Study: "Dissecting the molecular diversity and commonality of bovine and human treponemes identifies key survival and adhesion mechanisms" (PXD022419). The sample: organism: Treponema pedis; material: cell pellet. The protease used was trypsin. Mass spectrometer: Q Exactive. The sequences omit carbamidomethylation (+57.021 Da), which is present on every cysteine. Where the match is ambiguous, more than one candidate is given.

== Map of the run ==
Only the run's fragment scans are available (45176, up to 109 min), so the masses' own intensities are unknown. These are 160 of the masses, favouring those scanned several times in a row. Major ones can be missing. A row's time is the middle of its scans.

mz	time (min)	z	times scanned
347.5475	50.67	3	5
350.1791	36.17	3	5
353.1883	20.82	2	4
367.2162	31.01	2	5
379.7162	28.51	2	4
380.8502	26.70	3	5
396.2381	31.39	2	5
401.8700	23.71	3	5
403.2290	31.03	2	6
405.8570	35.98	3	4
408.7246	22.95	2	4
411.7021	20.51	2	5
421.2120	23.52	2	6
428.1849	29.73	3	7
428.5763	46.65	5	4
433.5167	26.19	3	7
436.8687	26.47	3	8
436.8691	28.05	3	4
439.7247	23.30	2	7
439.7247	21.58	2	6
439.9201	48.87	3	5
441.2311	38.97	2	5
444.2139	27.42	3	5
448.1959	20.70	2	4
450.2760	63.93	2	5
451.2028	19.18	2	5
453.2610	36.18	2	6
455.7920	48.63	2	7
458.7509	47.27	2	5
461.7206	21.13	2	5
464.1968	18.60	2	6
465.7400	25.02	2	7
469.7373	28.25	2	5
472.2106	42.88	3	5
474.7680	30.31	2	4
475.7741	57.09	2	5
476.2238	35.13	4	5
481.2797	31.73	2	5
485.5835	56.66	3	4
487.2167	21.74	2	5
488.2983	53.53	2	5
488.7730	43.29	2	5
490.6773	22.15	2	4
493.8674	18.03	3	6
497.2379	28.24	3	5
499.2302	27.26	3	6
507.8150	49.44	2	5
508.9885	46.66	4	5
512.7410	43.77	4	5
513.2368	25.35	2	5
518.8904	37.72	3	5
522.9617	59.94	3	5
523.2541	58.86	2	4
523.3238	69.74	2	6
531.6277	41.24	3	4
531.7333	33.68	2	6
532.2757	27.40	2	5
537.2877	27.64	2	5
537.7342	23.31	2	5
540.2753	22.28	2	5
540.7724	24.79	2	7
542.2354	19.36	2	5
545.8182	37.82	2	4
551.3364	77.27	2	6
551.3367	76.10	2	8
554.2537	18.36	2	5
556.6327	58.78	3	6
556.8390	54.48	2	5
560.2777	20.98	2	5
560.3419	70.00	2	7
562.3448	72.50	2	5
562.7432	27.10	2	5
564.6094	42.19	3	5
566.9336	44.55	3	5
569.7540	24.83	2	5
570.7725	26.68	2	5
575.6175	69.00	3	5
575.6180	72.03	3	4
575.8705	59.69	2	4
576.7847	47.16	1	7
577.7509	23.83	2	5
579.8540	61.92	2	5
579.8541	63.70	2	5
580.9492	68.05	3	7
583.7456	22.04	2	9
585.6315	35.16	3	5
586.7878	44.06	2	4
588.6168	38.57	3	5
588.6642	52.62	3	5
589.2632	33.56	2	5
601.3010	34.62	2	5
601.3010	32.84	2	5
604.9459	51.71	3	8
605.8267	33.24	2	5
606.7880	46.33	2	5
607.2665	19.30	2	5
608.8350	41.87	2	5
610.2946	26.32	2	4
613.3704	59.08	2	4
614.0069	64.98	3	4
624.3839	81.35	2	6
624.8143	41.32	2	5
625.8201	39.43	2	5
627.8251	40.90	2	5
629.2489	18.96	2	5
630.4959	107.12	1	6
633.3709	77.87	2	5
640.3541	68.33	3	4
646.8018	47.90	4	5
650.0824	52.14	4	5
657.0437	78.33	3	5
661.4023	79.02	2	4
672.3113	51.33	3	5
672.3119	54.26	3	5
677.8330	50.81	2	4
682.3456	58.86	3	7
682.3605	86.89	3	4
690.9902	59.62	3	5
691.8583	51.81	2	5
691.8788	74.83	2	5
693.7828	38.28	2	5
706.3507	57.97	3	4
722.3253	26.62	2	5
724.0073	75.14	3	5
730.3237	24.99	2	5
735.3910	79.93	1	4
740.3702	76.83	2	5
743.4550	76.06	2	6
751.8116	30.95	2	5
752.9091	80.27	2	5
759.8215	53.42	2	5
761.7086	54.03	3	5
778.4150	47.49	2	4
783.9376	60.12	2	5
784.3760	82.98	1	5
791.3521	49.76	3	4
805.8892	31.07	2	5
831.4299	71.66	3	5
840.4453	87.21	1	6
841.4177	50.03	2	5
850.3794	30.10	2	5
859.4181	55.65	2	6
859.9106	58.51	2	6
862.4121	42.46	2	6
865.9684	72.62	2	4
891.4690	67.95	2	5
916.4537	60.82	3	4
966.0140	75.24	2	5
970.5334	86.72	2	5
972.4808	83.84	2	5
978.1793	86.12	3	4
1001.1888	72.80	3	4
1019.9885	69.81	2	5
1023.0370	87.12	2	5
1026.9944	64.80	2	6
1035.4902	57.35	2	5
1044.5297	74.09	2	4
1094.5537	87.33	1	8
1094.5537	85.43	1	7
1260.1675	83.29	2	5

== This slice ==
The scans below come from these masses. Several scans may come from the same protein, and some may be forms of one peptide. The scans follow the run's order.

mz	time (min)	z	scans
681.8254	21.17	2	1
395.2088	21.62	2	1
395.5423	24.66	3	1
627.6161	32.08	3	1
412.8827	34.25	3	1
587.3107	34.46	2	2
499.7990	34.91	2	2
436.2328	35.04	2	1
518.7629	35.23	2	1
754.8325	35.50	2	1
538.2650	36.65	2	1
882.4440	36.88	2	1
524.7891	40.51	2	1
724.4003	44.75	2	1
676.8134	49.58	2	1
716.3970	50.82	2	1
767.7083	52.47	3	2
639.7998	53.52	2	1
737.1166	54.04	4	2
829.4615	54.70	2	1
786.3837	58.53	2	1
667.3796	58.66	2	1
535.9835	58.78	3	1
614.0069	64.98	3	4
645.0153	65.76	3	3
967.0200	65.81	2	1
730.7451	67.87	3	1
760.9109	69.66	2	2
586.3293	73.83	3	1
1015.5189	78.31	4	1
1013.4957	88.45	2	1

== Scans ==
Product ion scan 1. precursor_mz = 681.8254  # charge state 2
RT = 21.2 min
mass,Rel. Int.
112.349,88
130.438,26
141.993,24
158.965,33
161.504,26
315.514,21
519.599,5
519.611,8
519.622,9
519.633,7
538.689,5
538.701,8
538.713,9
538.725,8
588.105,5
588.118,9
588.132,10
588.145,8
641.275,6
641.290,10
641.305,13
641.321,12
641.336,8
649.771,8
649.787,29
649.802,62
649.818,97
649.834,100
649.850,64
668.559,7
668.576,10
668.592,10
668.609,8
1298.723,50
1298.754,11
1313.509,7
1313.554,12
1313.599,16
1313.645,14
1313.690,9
Ranking: unknown

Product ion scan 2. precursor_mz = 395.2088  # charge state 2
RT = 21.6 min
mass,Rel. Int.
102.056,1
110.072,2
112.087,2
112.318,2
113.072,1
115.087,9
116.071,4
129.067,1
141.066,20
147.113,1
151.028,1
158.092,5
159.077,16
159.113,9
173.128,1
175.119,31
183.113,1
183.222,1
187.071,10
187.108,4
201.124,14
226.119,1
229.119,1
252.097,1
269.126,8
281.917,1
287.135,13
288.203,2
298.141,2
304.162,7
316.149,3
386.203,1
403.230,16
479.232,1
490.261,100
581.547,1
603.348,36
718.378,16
Ranking:
1) ADISVER	firm
Interpreted peaks:
* 175.119 = y1
* 304.162 = y2
* 403.230 = y3
* 490.261 = y4
* 603.348 = y5
* 718.378 = y6
* 187.071 = b2
* 158.092 = y1-NH3
* 287.135 = y2-NH3
* 159.077 = a2
* 386.203 = precursor-H2O++
* 159.113 = internal SV-CO
* 173.128 = internal IS-CO
* 183.113 = internal IS-H2O
* 187.108 = internal SV
* 201.124 = internal IS
* 229.119 = internal DI
* 298.141 = internal DIS-H2O
* 316.149 = internal DIS
* 102.056 = immonium E
* 112.087 = immonium R-NH3

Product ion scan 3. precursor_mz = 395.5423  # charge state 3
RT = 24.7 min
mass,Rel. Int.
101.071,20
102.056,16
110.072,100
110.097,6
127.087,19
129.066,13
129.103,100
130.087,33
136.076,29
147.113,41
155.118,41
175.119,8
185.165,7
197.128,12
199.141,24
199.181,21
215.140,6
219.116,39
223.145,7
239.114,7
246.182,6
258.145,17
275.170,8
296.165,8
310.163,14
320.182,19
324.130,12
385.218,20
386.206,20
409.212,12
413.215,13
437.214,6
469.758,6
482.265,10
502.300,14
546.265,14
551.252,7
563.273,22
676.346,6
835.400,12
Ranking:
1) M(ox)VLGEHVQQK	firm
Interpreted peaks:
* 147.113 = y1
* 275.170 = y2
* 502.300 = y4
* 320.182 = y5++
* 413.215 = y7++
* 469.758 = y8++
* 546.265 = b5
* 129.103 = y1-H2O
* 130.087 = y1-NH3
* 258.145 = y2-NH3
* 385.218 = y3-H2O
* 386.206 = y3-NH3
* 482.265 = b5-CH4SO
* 219.116 = a2
* 324.130 = internal GEH
* 437.214 = internal LGEH
* 101.071 = immonium Q
* 102.056 = immonium E
* 110.072 = immonium H

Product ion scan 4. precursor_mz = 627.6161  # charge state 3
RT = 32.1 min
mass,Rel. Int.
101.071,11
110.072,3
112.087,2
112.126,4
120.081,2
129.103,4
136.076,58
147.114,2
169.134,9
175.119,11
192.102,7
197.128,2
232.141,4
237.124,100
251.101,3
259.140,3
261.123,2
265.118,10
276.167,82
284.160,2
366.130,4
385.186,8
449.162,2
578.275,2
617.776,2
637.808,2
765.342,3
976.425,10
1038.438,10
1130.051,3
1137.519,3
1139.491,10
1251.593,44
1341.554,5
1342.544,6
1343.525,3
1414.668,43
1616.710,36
Ranking:
1) TYSDYPVSEEYRDTR	good
Interpreted peaks:
* 175.119 = y1
* 276.167 = y2
* 1251.593 = y10
* 1414.668 = y11
* 765.342 = y12++
* 1616.710 = y13
* 265.118 = b2
* 259.140 = y2-NH3
* 1038.438 = y8-NH3
* 1137.519 = y9-NH3
* 617.776 = y10-NH3++
* 449.162 = b4-H2O
* 237.124 = a2
* 169.134 = internal PV-CO
* 197.128 = internal PV
* 251.101 = internal YS
* 261.123 = internal YP
* 284.160 = internal PVS
* 366.130 = internal YSD
* 112.087 = immonium R-NH3
* 136.076 = immonium Y

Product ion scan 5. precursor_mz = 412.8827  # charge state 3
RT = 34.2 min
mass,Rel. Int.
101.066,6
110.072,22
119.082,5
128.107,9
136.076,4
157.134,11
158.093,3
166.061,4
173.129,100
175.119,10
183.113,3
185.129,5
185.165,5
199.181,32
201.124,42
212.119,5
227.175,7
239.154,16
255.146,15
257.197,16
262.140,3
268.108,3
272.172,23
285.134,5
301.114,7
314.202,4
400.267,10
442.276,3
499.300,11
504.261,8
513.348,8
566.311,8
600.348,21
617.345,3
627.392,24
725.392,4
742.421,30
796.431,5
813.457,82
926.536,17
Ranking: no peptide assigned

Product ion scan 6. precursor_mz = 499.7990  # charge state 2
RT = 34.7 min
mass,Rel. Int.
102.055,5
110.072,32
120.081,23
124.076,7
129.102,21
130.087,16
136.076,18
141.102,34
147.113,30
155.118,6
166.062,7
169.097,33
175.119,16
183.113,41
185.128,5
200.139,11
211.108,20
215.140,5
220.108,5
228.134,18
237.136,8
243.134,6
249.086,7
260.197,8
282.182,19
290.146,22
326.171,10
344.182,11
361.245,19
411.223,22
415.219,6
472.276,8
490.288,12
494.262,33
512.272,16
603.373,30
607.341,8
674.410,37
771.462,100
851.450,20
Ranking:
1) INPALETIK	firm
Interpreted peaks:
* 147.113 = y1
* 260.197 = y2
* 361.245 = y3
* 490.288 = y4
* 603.373 = y5
* 674.410 = y6
* 771.462 = y7
* 228.134 = b2
* 129.102 = y1-H2O
* 130.087 = y1-NH3
* 472.276 = y4-H2O
* 237.136 = y4-NH3++
* 211.108 = b2-NH3
* 200.139 = a2
* 141.102 = internal PA-CO
* 169.097 = internal PA
* 185.128 = internal AL
* 215.140 = internal TI
* 243.134 = internal LE
* 282.182 = internal PAL
* 326.171 = internal LET-H2O
* 344.182 = internal LET
* 411.223 = internal PALE
* 415.219 = internal ALET
* 512.272 = internal PALET
* 102.055 = immonium E

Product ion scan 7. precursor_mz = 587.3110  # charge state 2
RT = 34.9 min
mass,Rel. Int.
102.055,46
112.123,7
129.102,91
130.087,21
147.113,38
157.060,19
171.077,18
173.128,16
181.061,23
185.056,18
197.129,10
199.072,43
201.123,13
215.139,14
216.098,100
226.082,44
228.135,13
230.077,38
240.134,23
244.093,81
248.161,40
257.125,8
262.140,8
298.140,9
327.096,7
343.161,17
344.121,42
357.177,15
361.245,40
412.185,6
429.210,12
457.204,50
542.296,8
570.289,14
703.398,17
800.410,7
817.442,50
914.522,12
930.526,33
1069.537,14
Ranking:
1) NEINDNILTK	firm
Interpreted peaks:
* 147.113 = y1
* 248.161 = y2
* 361.245 = y3
* 703.398 = y6
* 817.442 = y7
* 930.526 = y8
* 244.093 = b2
* 357.177 = b3
* 129.102 = y1-H2O
* 130.087 = y1-NH3
* 800.410 = y7-NH3
* 226.082 = b2-H2O
* 216.098 = a2
* 197.129 = internal LT-H2O
* 215.139 = internal LT
* 228.135 = internal IN
* 230.077 = internal ND
* 343.161 = internal IND
* 344.121 = internal NDN
* 457.204 = internal INDN
* 102.055 = immonium E

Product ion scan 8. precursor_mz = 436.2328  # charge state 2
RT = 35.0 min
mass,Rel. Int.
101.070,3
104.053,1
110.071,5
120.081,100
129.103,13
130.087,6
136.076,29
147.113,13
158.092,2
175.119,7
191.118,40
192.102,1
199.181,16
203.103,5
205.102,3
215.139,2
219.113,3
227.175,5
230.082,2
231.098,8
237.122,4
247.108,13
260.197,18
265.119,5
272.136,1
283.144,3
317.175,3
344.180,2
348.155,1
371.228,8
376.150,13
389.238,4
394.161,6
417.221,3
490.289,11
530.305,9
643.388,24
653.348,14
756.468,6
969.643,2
Ranking:
1) AFYTELK	firm
Interpreted peaks:
* 147.113 = y1
* 260.197 = y2
* 389.238 = y3
* 490.289 = y4
* 653.348 = y5
* 219.113 = b2
* 129.103 = y1-H2O
* 130.087 = y1-NH3
* 371.228 = y3-H2O
* 191.118 = a2
* 203.103 = internal TE-CO
* 231.098 = internal TE
* 237.122 = internal YT-CO
* 247.108 = internal YT-H2O
* 265.119 = internal YT
* 344.180 = internal TEL
* 376.150 = internal YTE-H2O
* 394.161 = internal YTE
* 120.081 = immonium F
* 136.076 = immonium Y

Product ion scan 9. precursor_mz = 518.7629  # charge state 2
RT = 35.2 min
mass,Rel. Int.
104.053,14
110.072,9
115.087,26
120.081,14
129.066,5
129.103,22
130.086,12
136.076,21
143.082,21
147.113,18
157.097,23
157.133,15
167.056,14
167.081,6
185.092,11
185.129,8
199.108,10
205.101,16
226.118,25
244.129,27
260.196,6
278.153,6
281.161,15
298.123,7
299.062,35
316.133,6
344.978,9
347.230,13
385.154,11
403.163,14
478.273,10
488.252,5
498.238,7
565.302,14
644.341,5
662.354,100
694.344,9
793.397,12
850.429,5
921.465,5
Ranking:
1) AATMPSMSLK	firm
Interpreted peaks:
* 147.113 = y1
* 260.196 = y2
* 347.230 = y3
* 478.273 = y4
* 565.302 = y5
* 662.354 = y6
* 793.397 = y7
* 143.082 = b2
* 244.129 = b3
* 129.103 = y1-H2O
* 130.086 = y1-NH3
* 644.341 = y6-H2O
* 226.118 = b3-H2O
* 115.087 = a2
* 157.097 = internal PS-CO
* 167.081 = internal PS-H2O
* 185.092 = internal PS
* 298.123 = internal MPS-H2O
* 316.133 = internal MPS
* 403.163 = internal PSMS
* 104.053 = immonium M

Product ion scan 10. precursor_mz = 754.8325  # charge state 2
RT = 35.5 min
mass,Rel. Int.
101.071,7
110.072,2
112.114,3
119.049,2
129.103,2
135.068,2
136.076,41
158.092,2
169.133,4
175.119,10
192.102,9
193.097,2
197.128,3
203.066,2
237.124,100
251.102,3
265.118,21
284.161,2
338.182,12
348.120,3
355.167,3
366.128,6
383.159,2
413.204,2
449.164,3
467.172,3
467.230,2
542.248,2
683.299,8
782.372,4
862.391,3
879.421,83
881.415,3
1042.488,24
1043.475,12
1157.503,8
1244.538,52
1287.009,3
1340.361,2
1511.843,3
Relative to scan 4, this peptide measures about 372.18 Da lighter. Shared peaks include scan 4's b2 and y1. Shifted by that mass: that scan's y10 to 879.421 (y7 here), y11 to 1042.488 (y8 here), y13 to 1244.538 (y10 here).
Ranking:
1) TYSDYPVSEEYR	firm
Interpreted peaks:
* 175.119 = y1
* 338.182 = y2
* 467.230 = y3
* 683.299 = y5
* 782.372 = y6
* 879.421 = y7
* 1042.488 = y8
* 1157.503 = y9
* 1244.538 = y10
* 265.118 = b2
* 467.172 = b4
* 158.092 = y1-NH3
* 862.391 = y7-NH3
* 449.164 = b4-H2O
* 237.124 = a2
* 169.133 = internal PV-CO
* 197.128 = internal PV
* 203.066 = internal SD
* 251.102 = internal YS
* 284.161 = internal PVS
* 348.120 = internal YSD-H2O
* 366.128 = internal YSD
* 413.204 = internal PVSE
* 542.248 = internal PVSEE
* 136.076 = immonium Y

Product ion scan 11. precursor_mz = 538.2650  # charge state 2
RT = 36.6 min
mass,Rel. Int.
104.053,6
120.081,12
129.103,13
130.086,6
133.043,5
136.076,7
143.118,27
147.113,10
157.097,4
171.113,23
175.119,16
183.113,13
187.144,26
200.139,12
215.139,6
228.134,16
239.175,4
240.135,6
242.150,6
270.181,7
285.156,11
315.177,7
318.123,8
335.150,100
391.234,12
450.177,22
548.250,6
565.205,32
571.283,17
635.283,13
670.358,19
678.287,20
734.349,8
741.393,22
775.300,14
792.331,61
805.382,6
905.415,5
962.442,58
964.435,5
Ranking:
1) IGINIDDCR	firm
Interpreted peaks:
* 175.119 = y1
* 335.150 = y2
* 450.177 = y3
* 565.205 = y4
* 678.287 = y5
* 792.331 = y6
* 905.415 = y7
* 962.442 = y8
* 171.113 = b2
* 318.123 = y2-NH3
* 775.300 = y6-NH3
* 143.118 = a2
* 200.139 = internal IN-CO
* 228.134 = internal IN
* 285.156 = internal GIN
* 133.043 = immonium C(cam)

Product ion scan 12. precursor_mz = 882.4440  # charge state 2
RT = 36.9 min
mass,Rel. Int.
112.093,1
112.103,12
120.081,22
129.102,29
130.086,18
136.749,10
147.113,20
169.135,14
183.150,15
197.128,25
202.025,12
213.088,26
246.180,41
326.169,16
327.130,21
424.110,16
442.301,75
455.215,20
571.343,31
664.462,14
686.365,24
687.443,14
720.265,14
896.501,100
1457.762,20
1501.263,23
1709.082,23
Ranking:
1) IPDNEGNQPIDEPVVK	good
Interpreted peaks:
* 147.113 = y1
* 246.180 = y2
* 442.301 = y4
* 571.343 = y5
* 686.365 = y6
* 896.501 = y8
* 326.169 = b3
* 129.102 = y1-H2O
* 130.086 = y1-NH3
* 183.150 = a2
* 169.135 = internal PV-CO
* 197.128 = internal PV
* 213.088 = internal PD
* 327.130 = internal PDN
* 455.215 = internal PIDE

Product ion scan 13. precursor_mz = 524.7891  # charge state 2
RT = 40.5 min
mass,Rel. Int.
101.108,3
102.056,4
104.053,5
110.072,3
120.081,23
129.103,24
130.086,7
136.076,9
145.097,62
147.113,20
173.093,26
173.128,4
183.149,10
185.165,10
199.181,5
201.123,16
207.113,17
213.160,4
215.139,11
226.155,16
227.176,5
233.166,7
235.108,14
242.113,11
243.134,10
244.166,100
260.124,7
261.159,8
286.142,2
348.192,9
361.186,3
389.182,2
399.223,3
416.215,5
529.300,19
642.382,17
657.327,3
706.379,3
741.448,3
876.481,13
Ranking:
1) TASFILGDPK	firm
Interpreted peaks:
* 147.113 = y1
* 244.166 = y2
* 416.215 = y4
* 529.300 = y5
* 642.382 = y6
* 876.481 = y8
* 173.093 = b2
* 260.124 = b3
* 129.103 = y1-H2O
* 130.086 = y1-NH3
* 226.155 = y2-H2O
* 242.113 = b3-H2O
* 389.182 = b4-H2O
* 145.097 = a2
* 199.181 = internal IL-CO
* 207.113 = internal SF-CO
* 227.176 = internal IL
* 233.166 = internal FI-CO
* 235.108 = internal SF
* 261.159 = internal FI
* 286.142 = internal LGD
* 348.192 = internal SFI
* 399.223 = internal ILGD
* 101.108 = immonium K
* 120.081 = immonium F

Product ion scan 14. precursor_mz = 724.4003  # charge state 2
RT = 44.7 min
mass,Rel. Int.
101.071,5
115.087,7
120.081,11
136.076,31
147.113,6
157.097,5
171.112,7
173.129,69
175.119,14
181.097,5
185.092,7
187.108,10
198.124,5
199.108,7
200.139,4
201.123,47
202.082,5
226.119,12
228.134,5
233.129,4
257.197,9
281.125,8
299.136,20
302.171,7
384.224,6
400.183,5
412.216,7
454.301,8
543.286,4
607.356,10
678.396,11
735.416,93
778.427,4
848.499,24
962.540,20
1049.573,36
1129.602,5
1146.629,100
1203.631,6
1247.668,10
Ranking:
1) TVTPSNIGAGYVLR	firm
Interpreted peaks:
* 175.119 = y1
* 607.356 = y5
* 678.396 = y6
* 735.416 = y7
* 848.499 = y8
* 962.540 = y9
* 1049.573 = y10
* 1146.629 = y11
* 1247.668 = y12
* 201.123 = b2
* 302.171 = b3
* 1129.602 = y11-NH3
* 173.129 = a2
* 157.097 = internal PS-CO
* 171.112 = internal IG
* 181.097 = internal TP-H2O
* 185.092 = internal PS
* 199.108 = internal TP
* 200.139 = internal NI-CO
* 202.082 = internal SN
* 228.134 = internal NI
* 281.125 = internal PSN-H2O
* 299.136 = internal PSN
* 400.183 = internal TPSN
* 412.216 = internal PSNI
* 136.076 = immonium Y

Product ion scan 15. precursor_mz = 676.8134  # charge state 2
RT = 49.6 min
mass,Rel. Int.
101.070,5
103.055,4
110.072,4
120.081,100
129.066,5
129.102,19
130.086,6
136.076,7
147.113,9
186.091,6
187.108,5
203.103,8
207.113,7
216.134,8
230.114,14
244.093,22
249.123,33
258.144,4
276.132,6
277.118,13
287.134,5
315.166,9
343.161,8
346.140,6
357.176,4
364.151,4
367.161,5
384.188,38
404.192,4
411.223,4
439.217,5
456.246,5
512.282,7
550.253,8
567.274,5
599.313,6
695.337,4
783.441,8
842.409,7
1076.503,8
Ranking:
1) FESFFQQYEK	firm
Interpreted peaks:
* 147.113 = y1
* 439.217 = y3
* 567.274 = y4
* 695.337 = y5
* 842.409 = y6
* 1076.503 = y8
* 277.118 = b2
* 364.151 = b3
* 129.102 = y1-H2O
* 130.086 = y1-NH3
* 258.144 = y2-H2O
* 550.253 = y4-NH3
* 346.140 = b3-H2O
* 249.123 = a2
* 276.132 = internal FQ
* 404.192 = internal FQQ
* 101.070 = immonium Q
* 120.081 = immonium F
* 136.076 = immonium Y

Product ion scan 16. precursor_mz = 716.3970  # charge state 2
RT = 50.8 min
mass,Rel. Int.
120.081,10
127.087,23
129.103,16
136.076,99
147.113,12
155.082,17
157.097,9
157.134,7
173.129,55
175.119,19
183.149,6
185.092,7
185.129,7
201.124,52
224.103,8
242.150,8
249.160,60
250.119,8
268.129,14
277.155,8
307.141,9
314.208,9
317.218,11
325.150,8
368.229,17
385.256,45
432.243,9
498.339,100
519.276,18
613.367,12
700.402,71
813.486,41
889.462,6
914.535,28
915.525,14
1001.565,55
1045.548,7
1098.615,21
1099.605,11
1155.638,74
Ranking:
1) LYGPSTISDIPIR	firm
Interpreted peaks:
* 175.119 = y1
* 385.256 = y3
* 498.339 = y4
* 613.367 = y5
* 700.402 = y6
* 813.486 = y7
* 914.535 = y8
* 1001.565 = y9
* 1098.615 = y10
* 1155.638 = y11
* 277.155 = b2
* 368.229 = y3-NH3
* 249.160 = a2
* 127.087 = internal GP-CO
* 155.082 = internal GP
* 157.097 = internal PS-CO
* 173.129 = internal IS-CO
* 185.092 = internal PS
* 201.124 = internal IS
* 136.076 = immonium Y

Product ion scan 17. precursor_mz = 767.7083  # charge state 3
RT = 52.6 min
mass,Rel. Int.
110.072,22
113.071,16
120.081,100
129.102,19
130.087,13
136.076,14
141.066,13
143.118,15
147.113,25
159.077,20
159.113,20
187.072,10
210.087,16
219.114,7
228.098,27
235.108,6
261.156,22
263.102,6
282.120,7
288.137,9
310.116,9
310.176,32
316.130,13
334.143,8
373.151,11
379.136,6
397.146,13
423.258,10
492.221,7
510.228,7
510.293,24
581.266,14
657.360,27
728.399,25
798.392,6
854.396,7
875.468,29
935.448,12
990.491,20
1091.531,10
Ranking:
1) EGFGIETGLM(ox)TTIHSYTATQK	good
Interpreted peaks:
* 147.113 = y1
* 798.392 = y7
* 935.448 = y8
* 187.072 = b2
* 334.143 = b3
* 129.102 = y1-H2O
* 130.087 = y1-NH3
* 316.130 = b3-H2O
* 373.151 = b4-H2O
* 159.077 = a2
* 110.072 = immonium H
* 120.081 = immonium F
* 136.076 = immonium Y

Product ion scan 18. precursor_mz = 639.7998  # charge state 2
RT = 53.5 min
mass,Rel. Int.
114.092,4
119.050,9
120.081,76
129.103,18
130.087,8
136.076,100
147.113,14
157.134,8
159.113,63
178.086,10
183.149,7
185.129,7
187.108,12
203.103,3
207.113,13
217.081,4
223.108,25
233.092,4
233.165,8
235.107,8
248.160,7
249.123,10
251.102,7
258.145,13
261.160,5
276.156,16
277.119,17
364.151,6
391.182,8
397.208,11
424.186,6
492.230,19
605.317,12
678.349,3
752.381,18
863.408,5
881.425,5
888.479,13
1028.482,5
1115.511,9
Ranking:
1) YSFEFLTDEK	firm
Interpreted peaks:
* 147.113 = y1
* 276.156 = y2
* 391.182 = y3
* 492.230 = y4
* 605.317 = y5
* 752.381 = y6
* 881.425 = y7
* 1028.482 = y8
* 1115.511 = y9
* 251.102 = b2
* 129.103 = y1-H2O
* 130.087 = y1-NH3
* 258.145 = y2-H2O
* 863.408 = y7-H2O
* 233.092 = b2-H2O
* 223.108 = a2
* 207.113 = internal SF-CO
* 217.081 = internal TD
* 233.165 = internal FL-CO
* 235.107 = internal SF
* 249.123 = internal FE-CO
* 261.160 = internal FL
* 277.119 = internal FE
* 364.151 = internal SFE
* 424.186 = internal FEF
* 120.081 = immonium F
* 136.076 = immonium Y

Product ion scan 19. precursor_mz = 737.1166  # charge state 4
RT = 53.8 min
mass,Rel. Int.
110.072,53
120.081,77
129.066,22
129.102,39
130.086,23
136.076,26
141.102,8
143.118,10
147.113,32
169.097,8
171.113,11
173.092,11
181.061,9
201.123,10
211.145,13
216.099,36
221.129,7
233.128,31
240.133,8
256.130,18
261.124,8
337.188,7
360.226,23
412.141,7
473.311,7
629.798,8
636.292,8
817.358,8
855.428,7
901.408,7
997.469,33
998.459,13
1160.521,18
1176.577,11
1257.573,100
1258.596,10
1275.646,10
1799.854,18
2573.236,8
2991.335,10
Ranking:
1) IPASVSNTAGTFICNHVCYGVSHIAAAK	good
Interpreted peaks:
* 147.113 = y1
* 360.226 = y4
* 473.311 = y5
* 1176.577 = y11
* 1275.646 = y12
* 1799.854 = y16
* 211.145 = b2
* 129.102 = y1-H2O
* 130.086 = y1-NH3
* 201.123 = y2-NH3
* 256.130 = internal PAS
* 412.141 = internal CNH
* 110.072 = immonium H
* 120.081 = immonium F
* 136.076 = immonium Y

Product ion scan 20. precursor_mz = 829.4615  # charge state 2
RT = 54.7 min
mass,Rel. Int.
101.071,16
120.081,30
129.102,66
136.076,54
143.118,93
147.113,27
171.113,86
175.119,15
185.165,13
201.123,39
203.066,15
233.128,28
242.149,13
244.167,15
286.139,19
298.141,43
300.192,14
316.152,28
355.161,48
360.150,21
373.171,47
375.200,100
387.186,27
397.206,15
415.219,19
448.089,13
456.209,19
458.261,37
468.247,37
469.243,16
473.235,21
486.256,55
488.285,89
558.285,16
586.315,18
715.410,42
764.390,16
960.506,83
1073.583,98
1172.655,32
Ranking:
1) AVDSLVISSANIIGGNK	firm
Interpreted peaks:
* 147.113 = y1
* 375.200 = y4
* 488.285 = y5
* 715.410 = y7
* 960.506 = y10
* 1073.583 = y11
* 1172.655 = y12
* 171.113 = b2
* 286.139 = b3
* 373.171 = b4
* 486.256 = b5
* 129.102 = y1-H2O
* 355.161 = b4-H2O
* 468.247 = b5-H2O
* 143.118 = a2
* 458.261 = a5
* 201.123 = internal SL
* 203.066 = internal DS
* 298.141 = internal DSL-H2O
* 300.192 = internal SLV
* 316.152 = internal DSL
* 360.150 = internal SSAN
* 415.219 = internal VDSL

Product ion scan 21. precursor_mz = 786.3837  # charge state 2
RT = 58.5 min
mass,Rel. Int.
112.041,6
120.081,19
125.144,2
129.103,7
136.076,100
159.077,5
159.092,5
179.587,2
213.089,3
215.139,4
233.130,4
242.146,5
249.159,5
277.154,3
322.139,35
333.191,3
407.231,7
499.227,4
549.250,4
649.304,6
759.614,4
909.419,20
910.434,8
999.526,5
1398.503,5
Ranking:
1) TGYIIDPYGGMAWK	good
Interpreted peaks:
* 333.191 = y2
* 649.304 = y6
* 909.419 = y8
* 159.077 = b2
* 322.139 = b3
* 129.103 = y1-H2O
* 249.159 = internal YI-CO
* 277.154 = internal YI
* 136.076 = immonium Y
* 159.092 = immonium W

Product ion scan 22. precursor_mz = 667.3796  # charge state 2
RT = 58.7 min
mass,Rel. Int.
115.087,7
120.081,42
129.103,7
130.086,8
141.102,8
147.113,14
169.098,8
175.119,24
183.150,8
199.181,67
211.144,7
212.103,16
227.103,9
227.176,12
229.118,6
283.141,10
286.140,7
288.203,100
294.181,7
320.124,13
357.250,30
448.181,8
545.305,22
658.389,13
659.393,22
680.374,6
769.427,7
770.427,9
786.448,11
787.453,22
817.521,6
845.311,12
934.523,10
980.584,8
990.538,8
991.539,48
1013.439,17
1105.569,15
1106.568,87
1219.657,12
Ranking:
1) GGPAAYFVTLPIK	firm
Interpreted peaks:
* 147.113 = y1
* 357.250 = y3
* 817.521 = y7
* 980.584 = y8
* 212.103 = b3
* 283.141 = b4
* 129.103 = y1-H2O
* 130.086 = y1-NH3
* 120.081 = immonium F
Probably mixed in: IIDGFQIAADLR/2 at m/z 666.37, with y1 175.119, b2 227.176, y2 288.203, y5 545.305, y6 658.389, y7 786.448, y9 990.538, y10 1105.569

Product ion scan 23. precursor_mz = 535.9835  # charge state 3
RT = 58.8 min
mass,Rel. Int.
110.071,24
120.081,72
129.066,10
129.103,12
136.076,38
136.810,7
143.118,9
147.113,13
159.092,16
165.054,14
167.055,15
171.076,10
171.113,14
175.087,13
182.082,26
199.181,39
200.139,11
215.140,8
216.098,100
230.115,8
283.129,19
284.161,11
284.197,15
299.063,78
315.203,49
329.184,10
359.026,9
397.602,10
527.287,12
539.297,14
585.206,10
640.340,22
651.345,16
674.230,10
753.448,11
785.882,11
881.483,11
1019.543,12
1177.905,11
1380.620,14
Ranking:
1) TNLIGLILQTSHPAK	firm
Interpreted peaks:
* 147.113 = y1
* 315.203 = y3
* 539.297 = y5
* 640.340 = y6
* 881.483 = y8
* 216.098 = b2
* 329.184 = b3
* 129.103 = y1-H2O
* 200.139 = y2-H2O
* 284.197 = internal LIG
* 110.071 = immonium H

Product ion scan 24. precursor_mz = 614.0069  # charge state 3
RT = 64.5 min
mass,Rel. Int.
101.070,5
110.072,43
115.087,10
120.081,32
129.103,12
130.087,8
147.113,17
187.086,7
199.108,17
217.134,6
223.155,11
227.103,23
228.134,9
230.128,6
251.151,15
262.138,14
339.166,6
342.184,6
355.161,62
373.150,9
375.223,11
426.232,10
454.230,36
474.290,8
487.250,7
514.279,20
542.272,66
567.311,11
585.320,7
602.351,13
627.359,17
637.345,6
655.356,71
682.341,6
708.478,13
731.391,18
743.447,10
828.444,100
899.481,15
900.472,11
Ranking:
1) SGFIHIPFLPEQVIDK	firm
Interpreted peaks:
* 147.113 = y1
* 262.138 = y2
* 375.223 = y3
* 474.290 = y4
* 602.351 = y5
* 731.391 = y6
* 828.444 = y7
* 542.272 = b5
* 655.356 = b6
* 899.481 = b8
* 129.103 = y1-H2O
* 130.087 = y1-NH3
* 585.320 = y5-NH3
* 637.345 = b6-H2O
* 514.279 = a5
* 627.359 = a6
* 199.108 = internal PE-CO
* 223.155 = internal IH-CO
* 227.103 = internal PE
* 228.134 = internal QV
* 251.151 = internal IH
* 355.161 = internal PEQ
* 454.230 = internal PEQV
* 567.311 = internal PEQVI
* 682.341 = internal PEQVID
* 101.070 = immonium Q
* 110.072 = immonium H
* 120.081 = immonium F

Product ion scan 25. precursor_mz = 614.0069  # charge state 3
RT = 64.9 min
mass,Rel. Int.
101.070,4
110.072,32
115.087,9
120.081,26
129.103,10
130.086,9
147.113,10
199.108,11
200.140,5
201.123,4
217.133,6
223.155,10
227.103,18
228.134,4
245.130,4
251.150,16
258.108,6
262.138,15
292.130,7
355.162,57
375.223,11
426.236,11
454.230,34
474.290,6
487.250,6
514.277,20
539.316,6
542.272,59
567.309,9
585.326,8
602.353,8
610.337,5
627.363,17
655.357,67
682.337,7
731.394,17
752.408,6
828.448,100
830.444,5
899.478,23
Same precursor as scan 24 and at about the same time. The peaks in common include scan 24's b8, y1, y2, y3, y4, y5, y6 and y7.
Ranking:
1) SGFIHIPFLPEQVIDK	firm
Interpreted peaks:
* 147.113 = y1
* 262.138 = y2
* 375.223 = y3
* 474.290 = y4
* 602.353 = y5
* 731.394 = y6
* 828.448 = y7
* 292.130 = b3
* 542.272 = b5
* 655.357 = b6
* 752.408 = b7
* 899.478 = b8
* 129.103 = y1-H2O
* 130.086 = y1-NH3
* 585.326 = y5-NH3
* 514.277 = a5
* 627.363 = a6
* 199.108 = internal PE-CO
* 200.140 = internal QV-CO
* 217.133 = internal PF-CO
* 223.155 = internal IH-CO
* 227.103 = internal PE
* 228.134 = internal QV
* 245.130 = internal PF
* 251.150 = internal IH
* 258.108 = internal EQ
* 355.162 = internal PEQ
* 454.230 = internal PEQV
* 682.337 = internal PEQVID
* 101.070 = immonium Q
* 110.072 = immonium H
* 120.081 = immonium F

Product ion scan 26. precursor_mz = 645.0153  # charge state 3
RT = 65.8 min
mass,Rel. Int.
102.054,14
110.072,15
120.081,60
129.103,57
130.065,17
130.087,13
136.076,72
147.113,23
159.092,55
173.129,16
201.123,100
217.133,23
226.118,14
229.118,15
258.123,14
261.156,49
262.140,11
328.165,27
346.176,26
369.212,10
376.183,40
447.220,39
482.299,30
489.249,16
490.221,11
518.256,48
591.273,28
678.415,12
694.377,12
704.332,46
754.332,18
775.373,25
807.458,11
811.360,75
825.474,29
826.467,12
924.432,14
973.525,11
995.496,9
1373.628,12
Ranking:
1) IPATVITEIALGYTNNDK	firm
Interpreted peaks:
* 147.113 = y1
* 262.140 = y2
* 376.183 = y3
* 490.221 = y4
* 591.273 = y5
* 754.332 = y6
* 811.360 = y7
* 924.432 = y8
* 482.299 = b5
* 825.474 = b8
* 129.103 = y1-H2O
* 130.087 = y1-NH3
* 678.415 = b7-H2O
* 807.458 = b8-H2O
* 369.212 = internal PATV
* 102.054 = immonium E
* 136.076 = immonium Y
Probably mixed in: DLPFTVEGAASAAWAADNK/3 at m/z 645.32, with b2 229.118, y2 261.156, y4 447.220, y5 518.256, y6 704.332, y7 775.373

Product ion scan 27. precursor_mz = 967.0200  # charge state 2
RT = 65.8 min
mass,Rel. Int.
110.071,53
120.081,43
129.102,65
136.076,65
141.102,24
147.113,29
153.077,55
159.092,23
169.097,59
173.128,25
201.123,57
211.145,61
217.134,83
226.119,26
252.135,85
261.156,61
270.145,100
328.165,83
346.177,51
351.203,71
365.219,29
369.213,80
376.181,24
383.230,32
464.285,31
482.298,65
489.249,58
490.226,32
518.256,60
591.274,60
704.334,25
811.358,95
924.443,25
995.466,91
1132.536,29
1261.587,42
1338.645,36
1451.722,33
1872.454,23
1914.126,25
The same neutral mass as scan 26, in a different charge state and at about the same time. Shared peaks include scan 26's b5, y1, y3, y4, y5, y7 and y8.
Ranking:
1) IPATVITEIALGYTNNDK	firm
Interpreted peaks:
* 147.113 = y1
* 376.181 = y3
* 490.226 = y4
* 591.274 = y5
* 811.358 = y7
* 924.443 = y8
* 1338.645 = y12
* 211.145 = b2
* 383.230 = b4
* 482.298 = b5
* 129.102 = y1-H2O
* 365.219 = b4-H2O
* 464.285 = b5-H2O
* 252.135 = internal PAT-H2O
* 270.145 = internal PAT
* 369.213 = internal PATV
* 136.076 = immonium Y
Probably mixed in: DLPFTVEGAASAAWAADNK/2 at m/z 967.47, with y2 261.156, y5 518.256, y6 704.334, y12 1132.536, y13 1261.587

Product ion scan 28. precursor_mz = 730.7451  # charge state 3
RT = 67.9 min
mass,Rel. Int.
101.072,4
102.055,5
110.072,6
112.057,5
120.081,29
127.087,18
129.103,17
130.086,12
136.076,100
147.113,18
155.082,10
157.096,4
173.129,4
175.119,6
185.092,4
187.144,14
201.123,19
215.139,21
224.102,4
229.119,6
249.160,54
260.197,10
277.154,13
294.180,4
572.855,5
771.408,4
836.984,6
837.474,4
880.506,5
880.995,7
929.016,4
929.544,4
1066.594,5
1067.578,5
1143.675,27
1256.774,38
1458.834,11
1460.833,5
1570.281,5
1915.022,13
Against scan 16, this peptide measures about 758.43 Da heavier. The peaks in common include scan 16's b2. Shifted by that mass: that scan's y3 to 1143.675 (y9 here), y4 to 1256.774 (y10 here), y6 to 1458.834 (y12 here).
Ranking:
1) LYGPSTISDIPIRFEQLLK	firm
Interpreted peaks:
* 147.113 = y1
* 260.197 = y2
* 187.144 = y3++
* 1143.675 = y9
* 1256.774 = y10
* 1458.834 = y12
* 836.984 = y14++
* 880.506 = y15++
* 929.016 = y16++
* 277.154 = b2
* 129.103 = y1-H2O
* 130.086 = y1-NH3
* 249.160 = a2
* 127.087 = internal GP-CO
* 155.082 = internal GP
* 157.096 = internal PS-CO
* 173.129 = internal IS-CO
* 185.092 = internal PS
* 201.123 = internal IS
* 215.139 = internal TI
* 229.119 = internal DI
* 101.072 = immonium Q
* 102.055 = immonium E
* 120.081 = immonium F
* 136.076 = immonium Y

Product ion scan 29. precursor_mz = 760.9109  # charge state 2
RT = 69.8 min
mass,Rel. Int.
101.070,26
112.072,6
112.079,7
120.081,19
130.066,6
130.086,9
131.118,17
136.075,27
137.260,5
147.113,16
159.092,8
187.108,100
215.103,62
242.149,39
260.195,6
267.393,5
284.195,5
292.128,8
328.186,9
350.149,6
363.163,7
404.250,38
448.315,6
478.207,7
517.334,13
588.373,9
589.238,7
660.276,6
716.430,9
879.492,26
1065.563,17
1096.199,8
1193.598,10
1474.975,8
Ranking:
1) DVLQWYQAIGSIK	firm
Interpreted peaks:
* 147.113 = y1
* 260.195 = y2
* 404.250 = y4
* 517.334 = y5
* 588.373 = y6
* 716.430 = y7
* 879.492 = y8
* 1065.563 = y9
* 215.103 = b2
* 328.186 = b3
* 130.086 = y1-NH3
* 187.108 = a2
* 242.149 = internal LQ
* 292.128 = internal YQ
* 350.149 = internal WY
* 363.163 = internal YQA
* 478.207 = internal QWY
* 101.070 = immonium Q
* 136.075 = immonium Y
* 159.092 = immonium W

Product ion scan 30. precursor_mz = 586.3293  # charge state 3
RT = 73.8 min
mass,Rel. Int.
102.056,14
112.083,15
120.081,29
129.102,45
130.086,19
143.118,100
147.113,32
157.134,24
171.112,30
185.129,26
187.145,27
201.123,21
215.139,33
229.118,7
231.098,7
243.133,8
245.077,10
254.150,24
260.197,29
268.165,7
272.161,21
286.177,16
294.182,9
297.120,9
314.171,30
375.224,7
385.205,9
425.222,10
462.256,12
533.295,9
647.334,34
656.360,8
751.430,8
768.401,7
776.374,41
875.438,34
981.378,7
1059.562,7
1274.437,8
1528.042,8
Ranking:
1) GITLAIEAIVENASDIK	firm
Interpreted peaks:
* 147.113 = y1
* 260.197 = y2
* 375.224 = y3
* 462.256 = y4
* 533.295 = y5
* 647.334 = y6
* 776.374 = y7
* 875.438 = y8
* 1059.562 = y10
* 171.112 = b2
* 272.161 = b3
* 129.102 = y1-H2O
* 130.086 = y1-NH3
* 254.150 = b3-H2O
* 751.430 = b8-H2O
* 143.118 = a2
* 157.134 = internal LA-CO
* 185.129 = internal LA
* 187.145 = internal IT-CO
* 201.123 = internal VE-CO
* 215.139 = internal IT
* 229.118 = internal VE
* 243.133 = internal IE
* 268.165 = internal TLA-H2O
* 286.177 = internal TLA
* 314.171 = internal AIE
* 385.205 = internal AIEA
* 102.056 = immonium E

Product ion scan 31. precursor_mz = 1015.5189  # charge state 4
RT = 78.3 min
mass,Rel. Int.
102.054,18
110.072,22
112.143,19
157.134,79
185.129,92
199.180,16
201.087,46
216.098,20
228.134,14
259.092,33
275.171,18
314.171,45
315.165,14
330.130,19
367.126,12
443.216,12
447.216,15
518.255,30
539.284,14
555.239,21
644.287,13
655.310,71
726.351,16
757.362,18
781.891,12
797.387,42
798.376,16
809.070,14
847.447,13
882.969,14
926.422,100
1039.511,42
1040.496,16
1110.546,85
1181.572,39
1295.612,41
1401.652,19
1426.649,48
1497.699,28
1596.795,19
Ranking: none found

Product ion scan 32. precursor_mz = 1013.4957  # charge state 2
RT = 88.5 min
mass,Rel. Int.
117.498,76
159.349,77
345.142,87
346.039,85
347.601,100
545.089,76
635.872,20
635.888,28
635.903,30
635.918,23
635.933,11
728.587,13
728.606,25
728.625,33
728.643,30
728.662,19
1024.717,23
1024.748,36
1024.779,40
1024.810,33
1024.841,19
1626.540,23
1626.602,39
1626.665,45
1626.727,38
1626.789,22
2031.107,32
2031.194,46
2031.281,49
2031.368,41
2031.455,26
Ranking: no peptide assigned

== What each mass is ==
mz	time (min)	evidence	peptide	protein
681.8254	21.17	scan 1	not assigned	-
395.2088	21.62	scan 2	ADISVER	pcp
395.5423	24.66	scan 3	M(ox)VLGEHVQQK	alaS
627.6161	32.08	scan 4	TYSDYPVSEEYRDTR	fliL
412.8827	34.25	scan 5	not assigned	-
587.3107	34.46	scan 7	NEINDNILTK	fliL
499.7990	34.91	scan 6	INPALETIK	pcp
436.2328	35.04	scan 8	AFYTELK	alaS
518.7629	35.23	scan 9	AATMPSMSLK	pcp
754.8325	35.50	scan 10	TYSDYPVSEEYR	fliL
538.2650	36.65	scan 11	IGINIDDCR	pcp
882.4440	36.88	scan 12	IPDNEGNQPIDEPVVK	pcp
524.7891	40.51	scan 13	TASFILGDPK	alaS
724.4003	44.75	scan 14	TVTPSNIGAGYVLR	alaS
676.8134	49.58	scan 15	FESFFQQYEK	ATPase AAA (S6A898)
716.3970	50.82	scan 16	LYGPSTISDIPIR	ATPase AAA (S6A898)
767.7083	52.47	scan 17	EGFGIETGLM(ox)TTIHSYTATQK	Glyceraldehyde-3-phosphate dehydrogenase (A0AA87NQA6)
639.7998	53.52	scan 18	YSFEFLTDEK	alaS
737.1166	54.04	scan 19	IPASVSNTAGTFICNHVCYGVSHIAAAK	pcp
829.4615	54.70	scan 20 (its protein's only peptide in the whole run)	AVDSLVISSANIIGGNK	Na+/H+ antiporter (S6A4I3) (rests on one peptide)
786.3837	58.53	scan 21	TGYIIDPYGGMAWK	Threonine synthase (S5ZVG2)
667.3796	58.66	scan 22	GGPAAYFVTLPIK	pcp
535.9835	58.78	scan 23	TNLIGLILQTSHPAK	Threonine synthase (S5ZVG2)
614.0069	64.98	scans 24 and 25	SGFIHIPFLPEQVIDK	pcp
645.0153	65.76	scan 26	IPATVITEIALGYTNNDK	fliL
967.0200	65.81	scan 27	IPATVITEIALGYTNNDK	fliL
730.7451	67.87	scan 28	LYGPSTISDIPIRFEQLLK	ATPase AAA (S6A898)
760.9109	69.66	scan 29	DVLQWYQAIGSIK	fliL
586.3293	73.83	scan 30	GITLAIEAIVENASDIK	pcp
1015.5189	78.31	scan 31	not assigned	-
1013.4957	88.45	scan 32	not assigned	-

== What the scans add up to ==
- Scans 2, 6, 9, 11, 12, 19, 22, 24, 25 and 30: 9 peptides of Pyrrolidone-carboxylate peptidase (pcp, S5ZJT1, Treponema pedis). These scans cover residues 16-24, 73-117, 128-155, 164-189 and 194-210 of its 217 residues.
- Scans 3, 8, 13, 14 and 18: 5 peptides of Alanine--tRNA ligase (alaS, S6A904, Treponema pedis). These scans cover residues 107-116, 289-312, 345-351 and 475-484 of its 599 residues.
- Scans 4, 7, 10, 26, 27 and 29: 5 peptides of Flagellar protein FliL (fliL, S6A300, Treponema pedis). These scans cover residues 65-92, 99-116 and 157-166 of its 182 residues.
- Scans 15, 16 and 28: 3 peptides of ATPase AAA (TPE_0958, S6A898, Treponema pedis). These scans cover residues 119-147 of its 547 residues.
- Scans 21 and 23: 2 peptides of Threonine synthase (TPE_1801, S5ZVG2, Treponema pedis). These scans cover residues 377-390 and 438-452 of its 501 residues.